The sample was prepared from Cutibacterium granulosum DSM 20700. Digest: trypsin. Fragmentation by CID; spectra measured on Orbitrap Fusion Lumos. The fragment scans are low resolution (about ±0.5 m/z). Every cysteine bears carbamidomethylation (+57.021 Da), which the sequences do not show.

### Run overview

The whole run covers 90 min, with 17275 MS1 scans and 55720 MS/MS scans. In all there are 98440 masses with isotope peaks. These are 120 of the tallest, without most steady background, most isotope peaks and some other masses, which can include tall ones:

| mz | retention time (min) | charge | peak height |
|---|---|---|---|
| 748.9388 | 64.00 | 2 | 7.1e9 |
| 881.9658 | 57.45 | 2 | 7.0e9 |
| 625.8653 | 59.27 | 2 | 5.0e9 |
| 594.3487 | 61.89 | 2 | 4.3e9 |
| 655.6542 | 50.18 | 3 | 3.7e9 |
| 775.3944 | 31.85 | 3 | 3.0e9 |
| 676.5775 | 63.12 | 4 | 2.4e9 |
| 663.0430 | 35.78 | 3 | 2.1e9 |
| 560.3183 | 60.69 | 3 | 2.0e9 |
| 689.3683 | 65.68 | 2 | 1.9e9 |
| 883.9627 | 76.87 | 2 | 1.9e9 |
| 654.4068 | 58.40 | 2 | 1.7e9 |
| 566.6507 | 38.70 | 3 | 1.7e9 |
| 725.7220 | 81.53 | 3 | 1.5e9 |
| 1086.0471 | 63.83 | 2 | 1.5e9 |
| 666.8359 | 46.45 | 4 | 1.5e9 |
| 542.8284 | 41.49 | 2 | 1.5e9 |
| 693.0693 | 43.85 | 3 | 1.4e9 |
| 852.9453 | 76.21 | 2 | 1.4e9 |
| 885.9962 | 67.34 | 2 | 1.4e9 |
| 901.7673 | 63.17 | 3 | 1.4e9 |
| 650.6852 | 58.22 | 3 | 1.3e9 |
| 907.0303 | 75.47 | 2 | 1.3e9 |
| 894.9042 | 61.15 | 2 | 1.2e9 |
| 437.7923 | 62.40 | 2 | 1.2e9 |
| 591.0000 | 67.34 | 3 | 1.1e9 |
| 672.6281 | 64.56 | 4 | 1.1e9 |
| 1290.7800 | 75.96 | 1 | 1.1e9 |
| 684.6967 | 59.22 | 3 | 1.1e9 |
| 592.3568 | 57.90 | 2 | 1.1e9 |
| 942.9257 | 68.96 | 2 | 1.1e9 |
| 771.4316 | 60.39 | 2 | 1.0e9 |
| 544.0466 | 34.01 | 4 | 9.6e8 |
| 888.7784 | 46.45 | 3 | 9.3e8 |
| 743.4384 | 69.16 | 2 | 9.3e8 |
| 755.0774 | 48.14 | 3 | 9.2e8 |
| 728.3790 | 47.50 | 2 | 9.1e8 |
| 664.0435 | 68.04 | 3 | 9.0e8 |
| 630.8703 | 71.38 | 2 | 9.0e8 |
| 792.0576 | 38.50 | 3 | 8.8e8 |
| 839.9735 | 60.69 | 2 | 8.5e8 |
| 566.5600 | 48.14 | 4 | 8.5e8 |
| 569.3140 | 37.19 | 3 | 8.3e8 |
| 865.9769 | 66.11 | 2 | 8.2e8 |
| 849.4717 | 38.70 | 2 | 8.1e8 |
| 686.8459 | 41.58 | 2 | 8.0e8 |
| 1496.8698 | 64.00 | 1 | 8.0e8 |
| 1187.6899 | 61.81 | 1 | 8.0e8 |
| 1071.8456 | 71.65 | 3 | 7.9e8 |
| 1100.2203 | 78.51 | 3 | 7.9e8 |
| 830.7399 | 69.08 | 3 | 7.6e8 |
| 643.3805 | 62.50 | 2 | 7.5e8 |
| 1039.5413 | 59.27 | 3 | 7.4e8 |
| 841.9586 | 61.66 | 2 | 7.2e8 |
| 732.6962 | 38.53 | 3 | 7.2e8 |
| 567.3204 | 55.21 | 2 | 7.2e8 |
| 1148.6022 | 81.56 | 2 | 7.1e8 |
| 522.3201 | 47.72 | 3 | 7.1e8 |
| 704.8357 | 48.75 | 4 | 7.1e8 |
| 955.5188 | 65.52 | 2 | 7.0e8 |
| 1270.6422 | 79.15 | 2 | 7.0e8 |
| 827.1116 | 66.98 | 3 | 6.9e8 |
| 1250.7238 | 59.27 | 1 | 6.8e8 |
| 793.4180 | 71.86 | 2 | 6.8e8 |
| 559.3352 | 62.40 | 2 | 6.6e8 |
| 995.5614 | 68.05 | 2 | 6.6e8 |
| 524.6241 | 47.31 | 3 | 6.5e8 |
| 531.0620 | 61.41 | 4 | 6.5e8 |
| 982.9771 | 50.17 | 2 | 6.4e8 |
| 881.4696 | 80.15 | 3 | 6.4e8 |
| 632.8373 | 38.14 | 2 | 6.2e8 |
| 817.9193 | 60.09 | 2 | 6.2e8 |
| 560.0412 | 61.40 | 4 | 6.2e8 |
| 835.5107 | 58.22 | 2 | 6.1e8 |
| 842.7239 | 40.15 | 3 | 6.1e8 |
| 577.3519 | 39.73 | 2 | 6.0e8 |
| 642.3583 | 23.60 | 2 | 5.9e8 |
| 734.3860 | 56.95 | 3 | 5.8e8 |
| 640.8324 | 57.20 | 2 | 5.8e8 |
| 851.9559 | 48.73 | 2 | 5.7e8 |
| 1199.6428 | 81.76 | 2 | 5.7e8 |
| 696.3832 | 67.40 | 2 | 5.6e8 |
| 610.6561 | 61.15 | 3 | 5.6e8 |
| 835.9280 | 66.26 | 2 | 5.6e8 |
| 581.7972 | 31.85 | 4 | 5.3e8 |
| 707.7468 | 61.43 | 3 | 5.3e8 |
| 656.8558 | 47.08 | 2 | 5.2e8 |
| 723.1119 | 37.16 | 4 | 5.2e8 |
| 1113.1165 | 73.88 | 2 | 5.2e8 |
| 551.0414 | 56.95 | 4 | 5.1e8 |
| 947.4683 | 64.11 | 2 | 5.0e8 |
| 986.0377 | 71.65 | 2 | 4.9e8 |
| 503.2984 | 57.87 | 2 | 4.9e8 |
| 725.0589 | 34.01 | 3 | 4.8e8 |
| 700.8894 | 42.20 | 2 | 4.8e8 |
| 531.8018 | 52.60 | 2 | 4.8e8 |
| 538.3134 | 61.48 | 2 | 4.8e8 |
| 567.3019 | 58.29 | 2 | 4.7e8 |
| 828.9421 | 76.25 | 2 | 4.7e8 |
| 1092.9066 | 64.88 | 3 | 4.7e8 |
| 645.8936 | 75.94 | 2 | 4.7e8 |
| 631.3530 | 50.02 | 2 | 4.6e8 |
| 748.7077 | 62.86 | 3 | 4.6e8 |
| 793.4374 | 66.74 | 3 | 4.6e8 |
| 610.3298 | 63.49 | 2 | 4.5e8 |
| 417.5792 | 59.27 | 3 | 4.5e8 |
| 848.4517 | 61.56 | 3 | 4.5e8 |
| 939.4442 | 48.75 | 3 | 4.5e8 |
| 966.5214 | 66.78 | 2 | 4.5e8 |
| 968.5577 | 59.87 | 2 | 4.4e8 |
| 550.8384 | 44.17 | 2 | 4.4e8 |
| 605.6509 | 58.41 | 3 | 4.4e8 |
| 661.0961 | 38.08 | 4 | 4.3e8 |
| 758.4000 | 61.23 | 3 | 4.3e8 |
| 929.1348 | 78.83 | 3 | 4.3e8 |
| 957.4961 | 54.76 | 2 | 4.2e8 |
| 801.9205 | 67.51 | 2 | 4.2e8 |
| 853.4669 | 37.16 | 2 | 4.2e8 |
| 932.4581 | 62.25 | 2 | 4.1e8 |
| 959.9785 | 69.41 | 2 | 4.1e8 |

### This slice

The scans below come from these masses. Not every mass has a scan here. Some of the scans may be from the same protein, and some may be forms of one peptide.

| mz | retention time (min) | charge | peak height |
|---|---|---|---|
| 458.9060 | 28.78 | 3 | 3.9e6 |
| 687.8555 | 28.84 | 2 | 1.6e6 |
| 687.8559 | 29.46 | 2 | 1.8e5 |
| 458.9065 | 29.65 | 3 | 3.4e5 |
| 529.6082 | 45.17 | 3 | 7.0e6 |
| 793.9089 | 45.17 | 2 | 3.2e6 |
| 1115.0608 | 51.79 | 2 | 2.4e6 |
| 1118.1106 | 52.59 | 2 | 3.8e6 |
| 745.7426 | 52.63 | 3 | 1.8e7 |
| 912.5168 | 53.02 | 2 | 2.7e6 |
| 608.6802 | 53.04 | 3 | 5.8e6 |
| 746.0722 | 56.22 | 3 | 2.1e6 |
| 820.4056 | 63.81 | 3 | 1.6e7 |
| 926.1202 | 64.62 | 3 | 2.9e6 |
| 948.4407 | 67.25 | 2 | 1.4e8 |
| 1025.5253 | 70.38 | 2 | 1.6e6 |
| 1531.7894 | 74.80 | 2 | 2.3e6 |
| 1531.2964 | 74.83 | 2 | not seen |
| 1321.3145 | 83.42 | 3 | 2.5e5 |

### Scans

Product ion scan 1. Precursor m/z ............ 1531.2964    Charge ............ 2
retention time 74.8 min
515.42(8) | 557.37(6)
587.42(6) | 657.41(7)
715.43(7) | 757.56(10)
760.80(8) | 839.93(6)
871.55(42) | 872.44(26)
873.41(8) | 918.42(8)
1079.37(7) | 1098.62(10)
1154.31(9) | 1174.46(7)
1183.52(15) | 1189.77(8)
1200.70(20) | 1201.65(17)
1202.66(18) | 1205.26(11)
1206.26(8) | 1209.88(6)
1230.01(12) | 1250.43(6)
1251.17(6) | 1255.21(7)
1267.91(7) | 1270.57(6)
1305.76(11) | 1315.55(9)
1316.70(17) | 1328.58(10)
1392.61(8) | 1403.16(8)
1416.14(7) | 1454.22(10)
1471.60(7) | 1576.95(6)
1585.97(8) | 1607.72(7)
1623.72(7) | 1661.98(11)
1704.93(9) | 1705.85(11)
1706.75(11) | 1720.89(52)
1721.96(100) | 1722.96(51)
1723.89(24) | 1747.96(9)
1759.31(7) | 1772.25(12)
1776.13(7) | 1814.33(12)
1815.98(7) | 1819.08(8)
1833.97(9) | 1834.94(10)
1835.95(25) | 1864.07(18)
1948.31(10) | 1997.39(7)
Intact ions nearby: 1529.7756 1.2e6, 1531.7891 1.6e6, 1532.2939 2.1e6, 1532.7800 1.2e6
Candidates:
* AIESIELPVYLLPGNHDSLEPGNIWER | fairly high
Source protein: Nuclease SbcCD subunit D (H641_02803, U1GLA4)
Marked peaks:
871.55: y7+
1200.70: y10+
1315.55: y11+
1623.72: y14+
1720.89: y15+
1833.97: y16+
757.56: y6-NH3+
1183.52: y10-NH3+
1815.98: y16-H2O+
872.44: y7+ iso1
1201.65: y10+ iso1
1834.94: y16+ iso1

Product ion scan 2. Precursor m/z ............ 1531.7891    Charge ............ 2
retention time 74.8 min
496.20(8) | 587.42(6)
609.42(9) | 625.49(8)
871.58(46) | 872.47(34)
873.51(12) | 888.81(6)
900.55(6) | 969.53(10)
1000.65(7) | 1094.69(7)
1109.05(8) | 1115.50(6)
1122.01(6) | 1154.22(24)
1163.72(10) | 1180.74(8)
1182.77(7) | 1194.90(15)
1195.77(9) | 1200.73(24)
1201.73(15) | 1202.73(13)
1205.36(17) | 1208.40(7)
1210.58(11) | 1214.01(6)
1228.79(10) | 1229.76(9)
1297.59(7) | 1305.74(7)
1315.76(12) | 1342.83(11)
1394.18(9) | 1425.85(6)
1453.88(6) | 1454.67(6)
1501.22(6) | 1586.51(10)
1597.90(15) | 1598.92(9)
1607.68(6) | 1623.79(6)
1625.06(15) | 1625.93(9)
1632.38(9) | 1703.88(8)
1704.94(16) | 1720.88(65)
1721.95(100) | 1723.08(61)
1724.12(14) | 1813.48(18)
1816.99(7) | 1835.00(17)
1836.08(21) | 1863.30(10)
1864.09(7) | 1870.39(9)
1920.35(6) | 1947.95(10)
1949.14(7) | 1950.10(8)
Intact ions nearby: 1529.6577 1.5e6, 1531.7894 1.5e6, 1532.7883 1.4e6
Relative to scan 1, the neutral mass is about 0.99 Da heavier. The peaks in common include that scan's y7+, y10+ and y11+.
Candidates:
* AIESIELPVYLLPGN[Deamidated]HDSLEPGNIWER | fairly high
Source protein: Nuclease SbcCD subunit D (H641_02803, U1GLA4)
Marked peaks:
871.58: y7+
1000.65: y8+
1200.73: y10+
1315.76: y11+
1721.95: y15+
1835.00: y16+
1947.95: y17+
1154.22: y20++
1228.79: b11+
1950.10: b18+
1182.77: y10-H2O+
1703.88: y15-H2O+
1704.94: y15-NH3+
1816.99: y16-H2O+
625.49: b6-H2O+
1201.73: y10+ iso1
1229.76: b11+ iso1
1723.08: y15+ iso1
1836.08: y16+ iso1
1949.14: y17+ iso1

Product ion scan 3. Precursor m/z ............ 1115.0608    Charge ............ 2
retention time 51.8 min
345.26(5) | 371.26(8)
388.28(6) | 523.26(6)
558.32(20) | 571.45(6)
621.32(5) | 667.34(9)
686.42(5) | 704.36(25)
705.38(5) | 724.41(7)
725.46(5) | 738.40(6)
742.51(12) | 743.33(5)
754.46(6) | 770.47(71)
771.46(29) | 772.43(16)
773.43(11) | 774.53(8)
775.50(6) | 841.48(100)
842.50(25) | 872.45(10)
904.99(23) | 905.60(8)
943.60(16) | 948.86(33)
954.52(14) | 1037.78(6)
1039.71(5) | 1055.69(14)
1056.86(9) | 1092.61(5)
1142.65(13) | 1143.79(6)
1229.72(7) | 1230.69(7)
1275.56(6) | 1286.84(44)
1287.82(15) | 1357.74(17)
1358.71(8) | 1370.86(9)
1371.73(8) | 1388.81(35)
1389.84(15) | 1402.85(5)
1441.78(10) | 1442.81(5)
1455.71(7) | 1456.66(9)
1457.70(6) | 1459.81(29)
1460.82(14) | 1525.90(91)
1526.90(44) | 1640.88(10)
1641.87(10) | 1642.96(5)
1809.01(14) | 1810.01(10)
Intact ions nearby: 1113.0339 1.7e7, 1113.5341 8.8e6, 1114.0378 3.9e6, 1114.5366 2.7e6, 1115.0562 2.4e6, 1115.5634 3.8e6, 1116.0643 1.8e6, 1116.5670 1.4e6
Candidates:
* YAVSPADPAAGSSTIAPDAAAGLR | high
Source protein: ABC transporter ATP-binding protein (H641_03340, U1F039)
Marked peaks:
345.26: y3+
558.32: y6+
770.47: y8+
841.48: y9+
954.52: y10+
1055.69: y11+
1142.65: y12+
1229.72: y13+
1286.84: y14+
1357.74: y15+
1525.90: y17+
1640.88: y18+
1809.01: y20+
904.99: y20++
948.86: y21++
704.36: b7+
872.45: b9+
943.60: b10+
1275.56: b14+
1388.81: b15+
1459.81: b16+
1037.78: y11-H2O+
754.46: y17-H2O++
571.45: b6-H2O+
686.42: b7-H2O+
1370.86: b15-H2O+
1441.78: b16-H2O+
705.38: b7+ iso1
771.46: y8+ iso1
842.50: y9+ iso1
1056.86: y11+ iso1
1143.79: y12+ iso1
1287.82: y14+ iso1
1358.71: y15+ iso1
1371.73: b15-H2O+ iso1
1389.84: b15+ iso1
1442.81: b16-H2O+ iso1
1460.82: b16+ iso1
1526.90: y17+ iso1
1641.87: y18+ iso1
1810.01: y20+ iso1

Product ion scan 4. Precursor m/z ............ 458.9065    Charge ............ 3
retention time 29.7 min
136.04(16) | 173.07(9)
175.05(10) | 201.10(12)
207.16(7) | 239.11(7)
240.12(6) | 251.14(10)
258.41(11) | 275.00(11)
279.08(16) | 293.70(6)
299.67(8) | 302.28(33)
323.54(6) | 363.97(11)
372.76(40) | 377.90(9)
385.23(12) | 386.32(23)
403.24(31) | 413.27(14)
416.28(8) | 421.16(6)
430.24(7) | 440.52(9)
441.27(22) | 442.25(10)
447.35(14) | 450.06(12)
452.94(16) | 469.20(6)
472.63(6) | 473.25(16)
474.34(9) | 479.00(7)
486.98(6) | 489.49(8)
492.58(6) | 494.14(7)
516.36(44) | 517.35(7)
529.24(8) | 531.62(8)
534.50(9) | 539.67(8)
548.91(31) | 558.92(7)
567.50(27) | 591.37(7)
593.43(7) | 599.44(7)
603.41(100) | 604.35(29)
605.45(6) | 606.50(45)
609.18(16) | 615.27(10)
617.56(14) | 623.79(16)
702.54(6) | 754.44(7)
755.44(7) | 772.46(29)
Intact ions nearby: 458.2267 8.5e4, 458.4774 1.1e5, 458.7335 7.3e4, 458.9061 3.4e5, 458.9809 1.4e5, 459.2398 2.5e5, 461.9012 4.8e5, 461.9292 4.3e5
Candidates:
* YDLHGSVSLQQK | high
Source protein: Nuclease SbcCD subunit D (H641_02803, U1GLA4)
Marked peaks:
403.24: y3+
516.36: y4+
603.41: y5+
302.28: y5++
702.54: y6+
548.91: y10++
606.50: y11++
279.08: b2+
529.24: b4+
430.24: b8++
486.98: b9++
385.23: y3-H2O+
754.44: b7-H2O+
377.90: b7-H2O++
251.14: a2+
772.46: b7+ or y7-NH3+
452.94: parent-H2O+++
136.04: imm(Y)
517.35: y4+ iso1
604.35: y5+ iso1

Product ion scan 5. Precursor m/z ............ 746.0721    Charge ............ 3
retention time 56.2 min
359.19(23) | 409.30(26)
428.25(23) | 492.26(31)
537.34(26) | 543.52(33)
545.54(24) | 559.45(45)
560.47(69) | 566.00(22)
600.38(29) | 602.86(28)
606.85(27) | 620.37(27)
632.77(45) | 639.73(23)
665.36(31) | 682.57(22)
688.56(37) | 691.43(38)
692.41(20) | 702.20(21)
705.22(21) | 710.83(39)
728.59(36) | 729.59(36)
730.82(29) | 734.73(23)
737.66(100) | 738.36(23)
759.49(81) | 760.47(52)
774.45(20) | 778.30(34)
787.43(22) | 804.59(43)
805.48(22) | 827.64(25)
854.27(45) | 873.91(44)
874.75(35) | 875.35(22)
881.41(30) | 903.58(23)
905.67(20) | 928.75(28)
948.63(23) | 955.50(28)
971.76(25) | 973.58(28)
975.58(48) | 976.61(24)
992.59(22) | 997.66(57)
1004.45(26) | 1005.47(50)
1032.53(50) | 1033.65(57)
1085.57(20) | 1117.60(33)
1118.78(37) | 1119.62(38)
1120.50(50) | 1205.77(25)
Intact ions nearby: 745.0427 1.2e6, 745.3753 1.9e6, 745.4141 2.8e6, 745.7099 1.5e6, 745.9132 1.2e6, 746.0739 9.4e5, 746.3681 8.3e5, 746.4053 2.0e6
Candidates:
* ILVGHGQLEGLSGN[Deamidated]TSEALLAR | fairly high
Source protein: Nuclease SbcCD subunit D (H641_02803, U1GLA4)
Marked peaks:
359.19: y3+
543.52: y5+
759.49: y7+
975.58: y9+
1032.53: y10+
1119.62: y11+
560.47: y11++
1005.47: y20++
1117.60: b11+
559.45: b11++
602.86: b12++

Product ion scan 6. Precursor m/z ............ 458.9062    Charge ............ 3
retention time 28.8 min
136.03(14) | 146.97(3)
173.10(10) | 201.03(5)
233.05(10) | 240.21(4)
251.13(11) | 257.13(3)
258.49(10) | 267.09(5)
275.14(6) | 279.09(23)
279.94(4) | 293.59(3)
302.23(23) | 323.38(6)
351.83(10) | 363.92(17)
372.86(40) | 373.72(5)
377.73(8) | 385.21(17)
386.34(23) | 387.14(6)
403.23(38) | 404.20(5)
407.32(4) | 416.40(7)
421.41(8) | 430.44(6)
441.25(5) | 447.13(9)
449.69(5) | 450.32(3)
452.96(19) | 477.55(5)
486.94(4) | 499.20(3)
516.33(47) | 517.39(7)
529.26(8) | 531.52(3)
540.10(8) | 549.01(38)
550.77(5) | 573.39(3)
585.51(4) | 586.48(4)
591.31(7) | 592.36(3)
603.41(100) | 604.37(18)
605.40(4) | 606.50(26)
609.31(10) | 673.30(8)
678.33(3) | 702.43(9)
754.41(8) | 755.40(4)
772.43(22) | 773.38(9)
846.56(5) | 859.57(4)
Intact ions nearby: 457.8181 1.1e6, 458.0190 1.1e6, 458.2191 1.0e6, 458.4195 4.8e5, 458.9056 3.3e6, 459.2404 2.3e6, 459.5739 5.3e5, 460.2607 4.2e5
Same precursor as scan 4. Shared peaks include scan 4's b9++, y3+, y4+, y5+, y5++, y6+, y10++ and y11++.
Candidates:
* YDLHGSVSLQQK | high
Source protein: Nuclease SbcCD subunit D (H641_02803, U1GLA4)
Marked peaks:
275.14: y2+
403.23: y3+
516.33: y4+
603.41: y5+
302.23: y5++
702.43: y6+
351.83: y6++
846.56: y8+
549.01: y10++
606.50: y11++
279.09: b2+
529.26: b4+
673.30: b6+
772.43: b7+
486.94: b9++
550.77: b10++
257.13: y2-H2O+
385.21: y3-H2O+
754.41: b7-H2O+
421.41: b8-H2O++
251.13: a2+
452.96: parent-H2O+++
136.03: imm(Y)
404.20: y3+ iso1
517.39: y4+ iso1
604.37: y5+ iso1
755.40: b7-H2O+ iso1
773.38: b7+ iso1

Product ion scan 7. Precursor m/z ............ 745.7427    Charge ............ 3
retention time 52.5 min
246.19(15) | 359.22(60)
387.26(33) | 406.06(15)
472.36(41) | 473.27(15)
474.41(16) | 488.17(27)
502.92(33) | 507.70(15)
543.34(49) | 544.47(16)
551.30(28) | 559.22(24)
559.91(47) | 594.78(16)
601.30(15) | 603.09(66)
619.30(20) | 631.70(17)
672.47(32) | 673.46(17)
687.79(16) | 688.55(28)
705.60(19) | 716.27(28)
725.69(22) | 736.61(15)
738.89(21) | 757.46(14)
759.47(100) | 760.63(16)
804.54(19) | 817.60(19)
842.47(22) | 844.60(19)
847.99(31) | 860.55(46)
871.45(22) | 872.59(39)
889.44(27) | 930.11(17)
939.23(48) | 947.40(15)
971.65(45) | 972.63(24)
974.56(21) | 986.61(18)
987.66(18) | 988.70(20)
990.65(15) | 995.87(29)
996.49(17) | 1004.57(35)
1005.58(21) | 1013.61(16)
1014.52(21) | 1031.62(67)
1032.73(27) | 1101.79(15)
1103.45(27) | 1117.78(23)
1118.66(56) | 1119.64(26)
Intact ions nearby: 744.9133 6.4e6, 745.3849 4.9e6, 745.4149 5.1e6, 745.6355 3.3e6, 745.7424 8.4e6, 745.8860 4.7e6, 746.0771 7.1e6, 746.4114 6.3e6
Against scan 5, the neutral mass is about 0.99 Da lighter. Recurring here: scan 5's b11+, b12++, y3+, y5+ and y7+.
Candidates:
* ILVGHGQLEGLSGNTSEALLAR | high
Source protein: Nuclease SbcCD subunit D (H641_02803, U1GLA4)
Marked peaks:
246.19: y2+
359.22: y3+
472.36: y4+
543.34: y5+
672.47: y6+
759.47: y7+
860.55: y8+
974.56: y9+
1031.62: y10+
1118.66: y11+
559.91: y11++
474.41: b9++
1004.57: b10+
502.92: b10++
1117.78: b11+
603.09: b12++
688.55: b14++
738.89: b15++
939.23: b19++
842.47: y8-H2O+
1013.61: y10-H2O+
1014.52: y10-NH3+
930.11: b19-H2O++
986.61: b10-H2O+ or b20-H2O++
473.27: y4+ iso1
544.47: y5+ iso1
673.46: y6+ iso1
760.63: y7+ iso1
1005.58: b10+ iso1
1032.73: y10+ iso1
1119.64: y11+ iso1

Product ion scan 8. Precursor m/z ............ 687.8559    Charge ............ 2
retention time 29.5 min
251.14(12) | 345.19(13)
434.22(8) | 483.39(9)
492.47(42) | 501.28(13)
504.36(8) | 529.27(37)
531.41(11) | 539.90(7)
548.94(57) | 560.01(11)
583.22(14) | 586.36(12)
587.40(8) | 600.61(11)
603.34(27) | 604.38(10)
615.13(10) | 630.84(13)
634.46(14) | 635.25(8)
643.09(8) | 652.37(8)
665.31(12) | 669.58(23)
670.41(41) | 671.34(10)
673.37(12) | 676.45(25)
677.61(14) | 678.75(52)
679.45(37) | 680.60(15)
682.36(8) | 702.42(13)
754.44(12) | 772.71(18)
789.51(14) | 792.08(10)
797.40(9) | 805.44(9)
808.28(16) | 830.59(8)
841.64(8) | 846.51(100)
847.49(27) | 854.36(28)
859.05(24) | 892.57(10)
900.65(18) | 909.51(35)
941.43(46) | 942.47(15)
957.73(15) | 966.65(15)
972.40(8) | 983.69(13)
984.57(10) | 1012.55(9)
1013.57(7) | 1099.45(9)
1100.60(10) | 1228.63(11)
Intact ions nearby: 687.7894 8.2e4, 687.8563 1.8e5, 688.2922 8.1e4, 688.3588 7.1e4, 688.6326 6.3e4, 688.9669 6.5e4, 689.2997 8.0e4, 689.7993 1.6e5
Same neutral mass as scan 4, at another charge and at about the same time. The peaks in common include that scan's b4+, y5+, y6+ and y10++.
Candidates:
* YDLHGSVSLQQK | high
Source protein: Nuclease SbcCD subunit D (H641_02803, U1GLA4)
Marked peaks:
603.34: y5+
702.42: y6+
789.51: y7+
846.51: y8+
983.69: y9+
492.47: y9++
548.94: y10++
529.27: b4+
673.37: b6+
972.40: b9+
1100.60: b10+
1228.63: b11+
539.90: y10-H2O++
754.44: b7-H2O+
251.14: a2+
501.28: a4+
586.36: b5+ or y5-NH3+
678.75: parent-H2O++
604.38: y5+ iso1
847.49: y8+ iso1
984.57: y9+ iso1

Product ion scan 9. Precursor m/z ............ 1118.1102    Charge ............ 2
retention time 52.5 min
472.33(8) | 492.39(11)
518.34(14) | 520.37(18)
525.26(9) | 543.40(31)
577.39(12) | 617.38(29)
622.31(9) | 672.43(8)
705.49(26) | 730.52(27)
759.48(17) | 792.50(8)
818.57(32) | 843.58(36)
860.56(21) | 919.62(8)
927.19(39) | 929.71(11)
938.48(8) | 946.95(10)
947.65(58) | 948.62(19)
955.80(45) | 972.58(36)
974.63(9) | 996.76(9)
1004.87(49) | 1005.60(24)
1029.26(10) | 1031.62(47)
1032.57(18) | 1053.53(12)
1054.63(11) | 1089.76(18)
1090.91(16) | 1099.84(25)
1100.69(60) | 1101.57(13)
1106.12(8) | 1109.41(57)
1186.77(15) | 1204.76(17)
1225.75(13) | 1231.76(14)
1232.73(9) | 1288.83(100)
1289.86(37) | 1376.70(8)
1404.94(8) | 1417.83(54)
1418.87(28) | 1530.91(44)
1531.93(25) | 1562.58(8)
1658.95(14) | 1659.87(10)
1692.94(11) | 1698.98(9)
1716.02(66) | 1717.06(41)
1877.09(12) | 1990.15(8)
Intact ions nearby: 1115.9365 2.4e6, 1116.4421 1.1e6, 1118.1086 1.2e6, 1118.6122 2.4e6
Same neutral mass as scan 7, at another charge and at about the same time. Recurring here: that scan's y4+, y5+, y6+, y7+, y8+, y9+ and y10+.
Candidates:
* ILVGHGQLEGLSGNTSEALLAR | high
Source protein: Nuclease SbcCD subunit D (H641_02803, U1GLA4)
Marked peaks:
472.33: y4+
543.40: y5+
672.43: y6+
759.48: y7+
860.56: y8+
974.63: y9+
1031.62: y10+
1231.76: y12+
1288.83: y13+
1417.83: y14+
1530.91: y15+
1658.95: y16+
1716.02: y17+
927.19: y18++
955.80: y19++
520.37: b5+
577.39: b6+
705.49: b7+
818.57: b8+
947.65: b9+
1204.76: b12+
1692.94: b17+
1877.09: b19+
1990.15: b20+
843.58: y8-NH3+
1698.98: y17-NH3+
929.71: b9-H2O+
1186.77: b12-H2O+
492.39: a5+
919.62: a9+
1089.76: a11+
1100.69: b11-NH3+ or y11-H2O+
1109.41: parent-H2O++
948.62: b9+ iso1
1032.57: y10+ iso1
1232.73: y12+ iso1
1289.86: y13+ iso1
1418.87: y14+ iso1
1531.93: y15+ iso1
1659.87: y16+ iso1
1717.06: y17+ iso1

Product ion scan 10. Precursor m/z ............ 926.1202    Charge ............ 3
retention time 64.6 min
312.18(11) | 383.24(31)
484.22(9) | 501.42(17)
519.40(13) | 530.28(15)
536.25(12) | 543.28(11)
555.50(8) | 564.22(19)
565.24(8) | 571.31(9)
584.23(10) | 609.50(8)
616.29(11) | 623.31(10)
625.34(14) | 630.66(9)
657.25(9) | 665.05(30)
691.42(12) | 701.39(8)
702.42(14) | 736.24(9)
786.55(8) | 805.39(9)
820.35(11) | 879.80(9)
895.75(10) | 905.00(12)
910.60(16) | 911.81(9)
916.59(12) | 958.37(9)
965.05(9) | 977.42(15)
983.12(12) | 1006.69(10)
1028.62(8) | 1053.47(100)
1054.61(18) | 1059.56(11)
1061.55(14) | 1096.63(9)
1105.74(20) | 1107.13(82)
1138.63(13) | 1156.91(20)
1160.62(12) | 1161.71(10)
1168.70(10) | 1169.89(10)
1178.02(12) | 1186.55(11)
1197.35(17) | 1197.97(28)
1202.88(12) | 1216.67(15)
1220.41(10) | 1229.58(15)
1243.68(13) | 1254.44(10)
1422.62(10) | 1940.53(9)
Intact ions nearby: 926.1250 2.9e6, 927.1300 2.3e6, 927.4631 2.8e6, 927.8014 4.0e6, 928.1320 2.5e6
Candidates: unidentified

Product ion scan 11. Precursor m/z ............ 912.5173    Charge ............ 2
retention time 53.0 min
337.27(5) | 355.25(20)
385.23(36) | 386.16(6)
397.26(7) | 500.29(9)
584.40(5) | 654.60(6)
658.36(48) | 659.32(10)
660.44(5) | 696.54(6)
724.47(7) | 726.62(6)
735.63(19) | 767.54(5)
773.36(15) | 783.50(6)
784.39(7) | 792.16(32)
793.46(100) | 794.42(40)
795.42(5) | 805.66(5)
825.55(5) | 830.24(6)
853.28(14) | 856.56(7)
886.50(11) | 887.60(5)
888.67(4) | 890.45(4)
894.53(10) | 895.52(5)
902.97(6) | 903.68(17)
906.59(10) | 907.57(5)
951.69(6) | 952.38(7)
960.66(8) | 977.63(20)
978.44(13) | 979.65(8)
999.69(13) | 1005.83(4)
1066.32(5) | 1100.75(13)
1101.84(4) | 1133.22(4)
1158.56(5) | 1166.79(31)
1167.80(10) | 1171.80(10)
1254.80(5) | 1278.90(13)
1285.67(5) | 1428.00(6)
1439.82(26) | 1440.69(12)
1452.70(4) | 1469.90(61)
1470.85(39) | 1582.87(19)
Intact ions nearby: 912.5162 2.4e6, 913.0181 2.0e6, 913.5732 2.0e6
Candidates:
* IKLPSNATLLDGTDPIR | high
Source protein: Nuclease SbcCD subunit D (H641_02803, U1GLA4)
Marked peaks:
385.23: y3+
500.29: y4+
658.36: y6+
773.36: y7+
886.50: y8+
999.69: y9+
1100.75: y10+
1171.80: y11+
1285.67: y12+
1469.90: y14+
735.63: y14++
1582.87: y15+
792.16: y15++
355.25: b3+
724.47: b7+
825.55: b8+
1166.79: b11+
1439.82: b14+
584.40: y5-NH3+
1452.70: y14-NH3+
337.27: b3-H2O+
696.54: a7+
903.68: parent-H2O++
386.16: y3+ iso1
659.32: y6+ iso1
887.60: y8+ iso1
1101.84: y10+ iso1
1167.80: b11+ iso1
1440.69: b14+ iso1
1470.85: y14+ iso1

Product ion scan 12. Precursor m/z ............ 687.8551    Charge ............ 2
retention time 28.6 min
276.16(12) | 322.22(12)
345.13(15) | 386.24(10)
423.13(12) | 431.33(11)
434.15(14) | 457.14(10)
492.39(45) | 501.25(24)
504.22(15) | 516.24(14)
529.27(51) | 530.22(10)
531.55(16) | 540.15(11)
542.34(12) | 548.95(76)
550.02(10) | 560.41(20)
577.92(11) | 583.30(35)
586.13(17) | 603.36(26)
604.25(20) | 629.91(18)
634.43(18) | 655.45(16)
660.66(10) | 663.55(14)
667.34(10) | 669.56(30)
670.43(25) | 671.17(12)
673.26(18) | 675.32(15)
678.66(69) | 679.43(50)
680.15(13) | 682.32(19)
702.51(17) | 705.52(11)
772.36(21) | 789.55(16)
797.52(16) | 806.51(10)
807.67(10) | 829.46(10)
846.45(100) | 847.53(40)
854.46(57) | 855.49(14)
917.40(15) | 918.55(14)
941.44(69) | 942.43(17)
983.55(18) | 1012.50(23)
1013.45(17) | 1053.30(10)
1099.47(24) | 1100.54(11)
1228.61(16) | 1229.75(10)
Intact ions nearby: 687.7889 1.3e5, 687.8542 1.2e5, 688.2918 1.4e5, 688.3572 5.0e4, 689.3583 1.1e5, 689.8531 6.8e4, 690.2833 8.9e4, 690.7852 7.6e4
The same neutral mass as scan 6, at another charge and at about the same time. Recurring here: that scan's b4+, b6+, b7+, y4+, y5+, y6+, y8+ and y10++.
Candidates:
* YDLHGSVSLQQK | high
Source protein: Nuclease SbcCD subunit D (H641_02803, U1GLA4)
Marked peaks:
516.24: y4+
603.36: y5+
702.51: y6+
789.55: y7+
846.45: y8+
983.55: y9+
492.39: y9++
548.95: y10++
529.27: b4+
586.13: b5+
673.26: b6+
772.36: b7+
1228.61: b11+
829.46: y8-NH3+
501.25: a4+
386.24: y3-NH3+ or y7-H2O++
678.66: parent-H2O++
530.22: b4+ iso1
847.53: y8+ iso1
1229.75: b11+ iso1

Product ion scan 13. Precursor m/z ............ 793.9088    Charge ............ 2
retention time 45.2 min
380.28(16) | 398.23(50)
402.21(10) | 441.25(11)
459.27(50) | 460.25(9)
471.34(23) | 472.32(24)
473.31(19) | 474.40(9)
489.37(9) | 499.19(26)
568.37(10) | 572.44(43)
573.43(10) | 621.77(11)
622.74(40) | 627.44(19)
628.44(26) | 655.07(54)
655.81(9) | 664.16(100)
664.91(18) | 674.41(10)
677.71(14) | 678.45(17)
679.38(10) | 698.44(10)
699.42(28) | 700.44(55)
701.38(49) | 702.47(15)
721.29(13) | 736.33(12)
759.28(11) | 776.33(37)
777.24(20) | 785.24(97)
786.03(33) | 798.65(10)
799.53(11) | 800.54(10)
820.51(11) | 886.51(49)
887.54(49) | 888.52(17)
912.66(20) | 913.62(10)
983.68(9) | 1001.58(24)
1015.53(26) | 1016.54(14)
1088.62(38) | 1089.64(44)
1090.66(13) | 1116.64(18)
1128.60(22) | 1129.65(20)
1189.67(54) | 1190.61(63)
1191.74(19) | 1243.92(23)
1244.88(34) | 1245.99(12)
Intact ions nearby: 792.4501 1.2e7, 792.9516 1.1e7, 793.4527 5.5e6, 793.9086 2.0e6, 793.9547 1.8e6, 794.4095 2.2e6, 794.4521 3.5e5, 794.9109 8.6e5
Candidates:
* FLHTSDWQLGQVR | high
Source protein: Nuclease SbcCD subunit D (H641_02803, U1GLA4)
Marked peaks:
402.21: y3+
459.27: y4+
572.44: y5+
700.44: y6+
886.51: y7+
1001.58: y8+
1088.62: y9+
1189.67: y10+
664.16: y11++
398.23: b3+
1015.53: b8+
1128.60: b9+
441.25: y4-H2O+
380.28: b3-H2O+
568.37: b5-H2O+
471.34: a4+
785.24: parent-H2O++
460.25: y4+ iso1
573.43: y5+ iso1
1016.54: b8+ iso1

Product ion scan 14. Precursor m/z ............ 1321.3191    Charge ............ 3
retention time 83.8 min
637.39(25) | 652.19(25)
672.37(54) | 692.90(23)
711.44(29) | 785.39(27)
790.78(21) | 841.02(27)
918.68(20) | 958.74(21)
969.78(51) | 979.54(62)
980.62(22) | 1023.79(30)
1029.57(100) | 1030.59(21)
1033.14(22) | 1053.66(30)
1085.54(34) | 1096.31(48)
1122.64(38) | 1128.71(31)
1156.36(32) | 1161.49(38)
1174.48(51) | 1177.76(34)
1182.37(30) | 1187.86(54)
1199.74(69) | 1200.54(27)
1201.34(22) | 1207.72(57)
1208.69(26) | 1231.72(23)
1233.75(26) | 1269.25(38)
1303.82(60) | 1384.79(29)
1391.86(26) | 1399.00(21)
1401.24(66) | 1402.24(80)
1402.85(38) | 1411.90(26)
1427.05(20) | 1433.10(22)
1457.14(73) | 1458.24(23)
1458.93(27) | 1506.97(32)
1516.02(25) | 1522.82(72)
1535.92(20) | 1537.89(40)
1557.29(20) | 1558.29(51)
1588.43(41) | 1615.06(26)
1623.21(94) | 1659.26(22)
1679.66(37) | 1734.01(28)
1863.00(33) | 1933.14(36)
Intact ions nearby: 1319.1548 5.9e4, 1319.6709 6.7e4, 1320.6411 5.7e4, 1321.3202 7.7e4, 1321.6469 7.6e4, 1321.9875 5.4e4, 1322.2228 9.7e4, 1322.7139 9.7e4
Candidates: not identified

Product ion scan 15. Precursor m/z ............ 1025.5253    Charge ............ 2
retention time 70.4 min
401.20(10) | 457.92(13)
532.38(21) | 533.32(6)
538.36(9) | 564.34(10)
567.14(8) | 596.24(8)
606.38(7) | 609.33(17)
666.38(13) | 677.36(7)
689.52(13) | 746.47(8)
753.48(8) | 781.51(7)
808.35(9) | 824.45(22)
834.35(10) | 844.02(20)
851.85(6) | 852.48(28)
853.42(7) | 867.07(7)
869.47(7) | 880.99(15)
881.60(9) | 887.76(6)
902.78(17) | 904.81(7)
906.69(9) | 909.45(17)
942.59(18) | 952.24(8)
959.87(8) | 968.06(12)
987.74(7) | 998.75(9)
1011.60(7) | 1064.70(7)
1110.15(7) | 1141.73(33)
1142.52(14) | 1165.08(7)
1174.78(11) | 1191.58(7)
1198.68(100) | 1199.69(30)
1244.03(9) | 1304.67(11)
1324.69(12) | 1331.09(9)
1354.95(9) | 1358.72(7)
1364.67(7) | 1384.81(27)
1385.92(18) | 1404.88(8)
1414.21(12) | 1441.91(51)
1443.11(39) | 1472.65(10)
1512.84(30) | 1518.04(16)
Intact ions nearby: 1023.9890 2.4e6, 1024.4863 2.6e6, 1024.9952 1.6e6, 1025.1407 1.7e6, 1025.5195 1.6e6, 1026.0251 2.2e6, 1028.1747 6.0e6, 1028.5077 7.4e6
Candidates:
* VFAGYAGWGPGQLESEIIR | high
Source protein: Transcriptional regulator (H641_02312, U1FF57)
Marked peaks:
401.20: y3+
746.47: y6+
987.74: y8+
1141.73: y10+
1198.68: y11+
1384.81: y12+
1441.91: y13+
1512.84: y14+
867.07: y16++
902.78: y17++
538.36: b5+
609.33: b6+
666.38: b7+
852.48: b8+
909.45: b9+
1191.58: b12+
1304.67: b13+
834.35: b8-H2O+
824.45: a8+
853.42: b8+ iso1
1199.69: y11+ iso1
1385.92: y12+ iso1
1443.11: y13+ iso1

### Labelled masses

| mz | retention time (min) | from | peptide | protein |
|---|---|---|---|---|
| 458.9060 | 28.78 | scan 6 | YDLHGSVSLQQK | Nuclease SbcCD subunit D (U1GLA4) |
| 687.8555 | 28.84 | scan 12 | YDLHGSVSLQQK | Nuclease SbcCD subunit D (U1GLA4) |
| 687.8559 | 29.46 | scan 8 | YDLHGSVSLQQK | Nuclease SbcCD subunit D (U1GLA4) |
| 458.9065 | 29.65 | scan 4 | YDLHGSVSLQQK | Nuclease SbcCD subunit D (U1GLA4) |
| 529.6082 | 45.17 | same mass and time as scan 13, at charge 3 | FLHTSDWQLGQVR | Nuclease SbcCD subunit D (U1GLA4) |
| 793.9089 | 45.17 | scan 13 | FLHTSDWQLGQVR | Nuclease SbcCD subunit D (U1GLA4) |
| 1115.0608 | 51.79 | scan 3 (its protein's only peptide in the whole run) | YAVSPADPAAGSSTIAPDAAAGLR | ABC transporter ATP-binding protein (U1F039) (rests on one peptide) |
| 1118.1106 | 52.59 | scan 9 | ILVGHGQLEGLSGNTSEALLAR | Nuclease SbcCD subunit D (U1GLA4) |
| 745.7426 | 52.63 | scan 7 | ILVGHGQLEGLSGNTSEALLAR | Nuclease SbcCD subunit D (U1GLA4) |
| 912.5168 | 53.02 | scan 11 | IKLPSNATLLDGTDPIR | Nuclease SbcCD subunit D (U1GLA4) |
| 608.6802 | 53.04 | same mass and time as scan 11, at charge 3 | IKLPSNATLLDGTDPIR | Nuclease SbcCD subunit D (U1GLA4) |
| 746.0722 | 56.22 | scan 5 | ILVGHGQLEGLSGN[Deamidated]TSEALLAR | Nuclease SbcCD subunit D (U1GLA4) |
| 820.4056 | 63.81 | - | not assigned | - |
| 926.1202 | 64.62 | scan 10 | not assigned | - |
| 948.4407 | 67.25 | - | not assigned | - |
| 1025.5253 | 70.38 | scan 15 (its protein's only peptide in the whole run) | VFAGYAGWGPGQLESEIIR | Transcriptional regulator (U1FF57) (rests on one peptide) |
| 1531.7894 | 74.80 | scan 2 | AIESIELPVYLLPGN[Deamidated]HDSLEPGNIWER | Nuclease SbcCD subunit D (U1GLA4) |
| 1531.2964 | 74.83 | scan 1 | AIESIELPVYLLPGNHDSLEPGNIWER | Nuclease SbcCD subunit D (U1GLA4) |
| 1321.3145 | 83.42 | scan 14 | not assigned | - |

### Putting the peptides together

- Scans 1, 2, 4, 5, 6, 7, 8, 9, 11, 12 and 13: 5 peptides of Nuclease SbcCD subunit D (H641_02803, U1GLA4). These scans cover residues 4-16, 78-121, 158-179 and 286-297 of its 377 residues.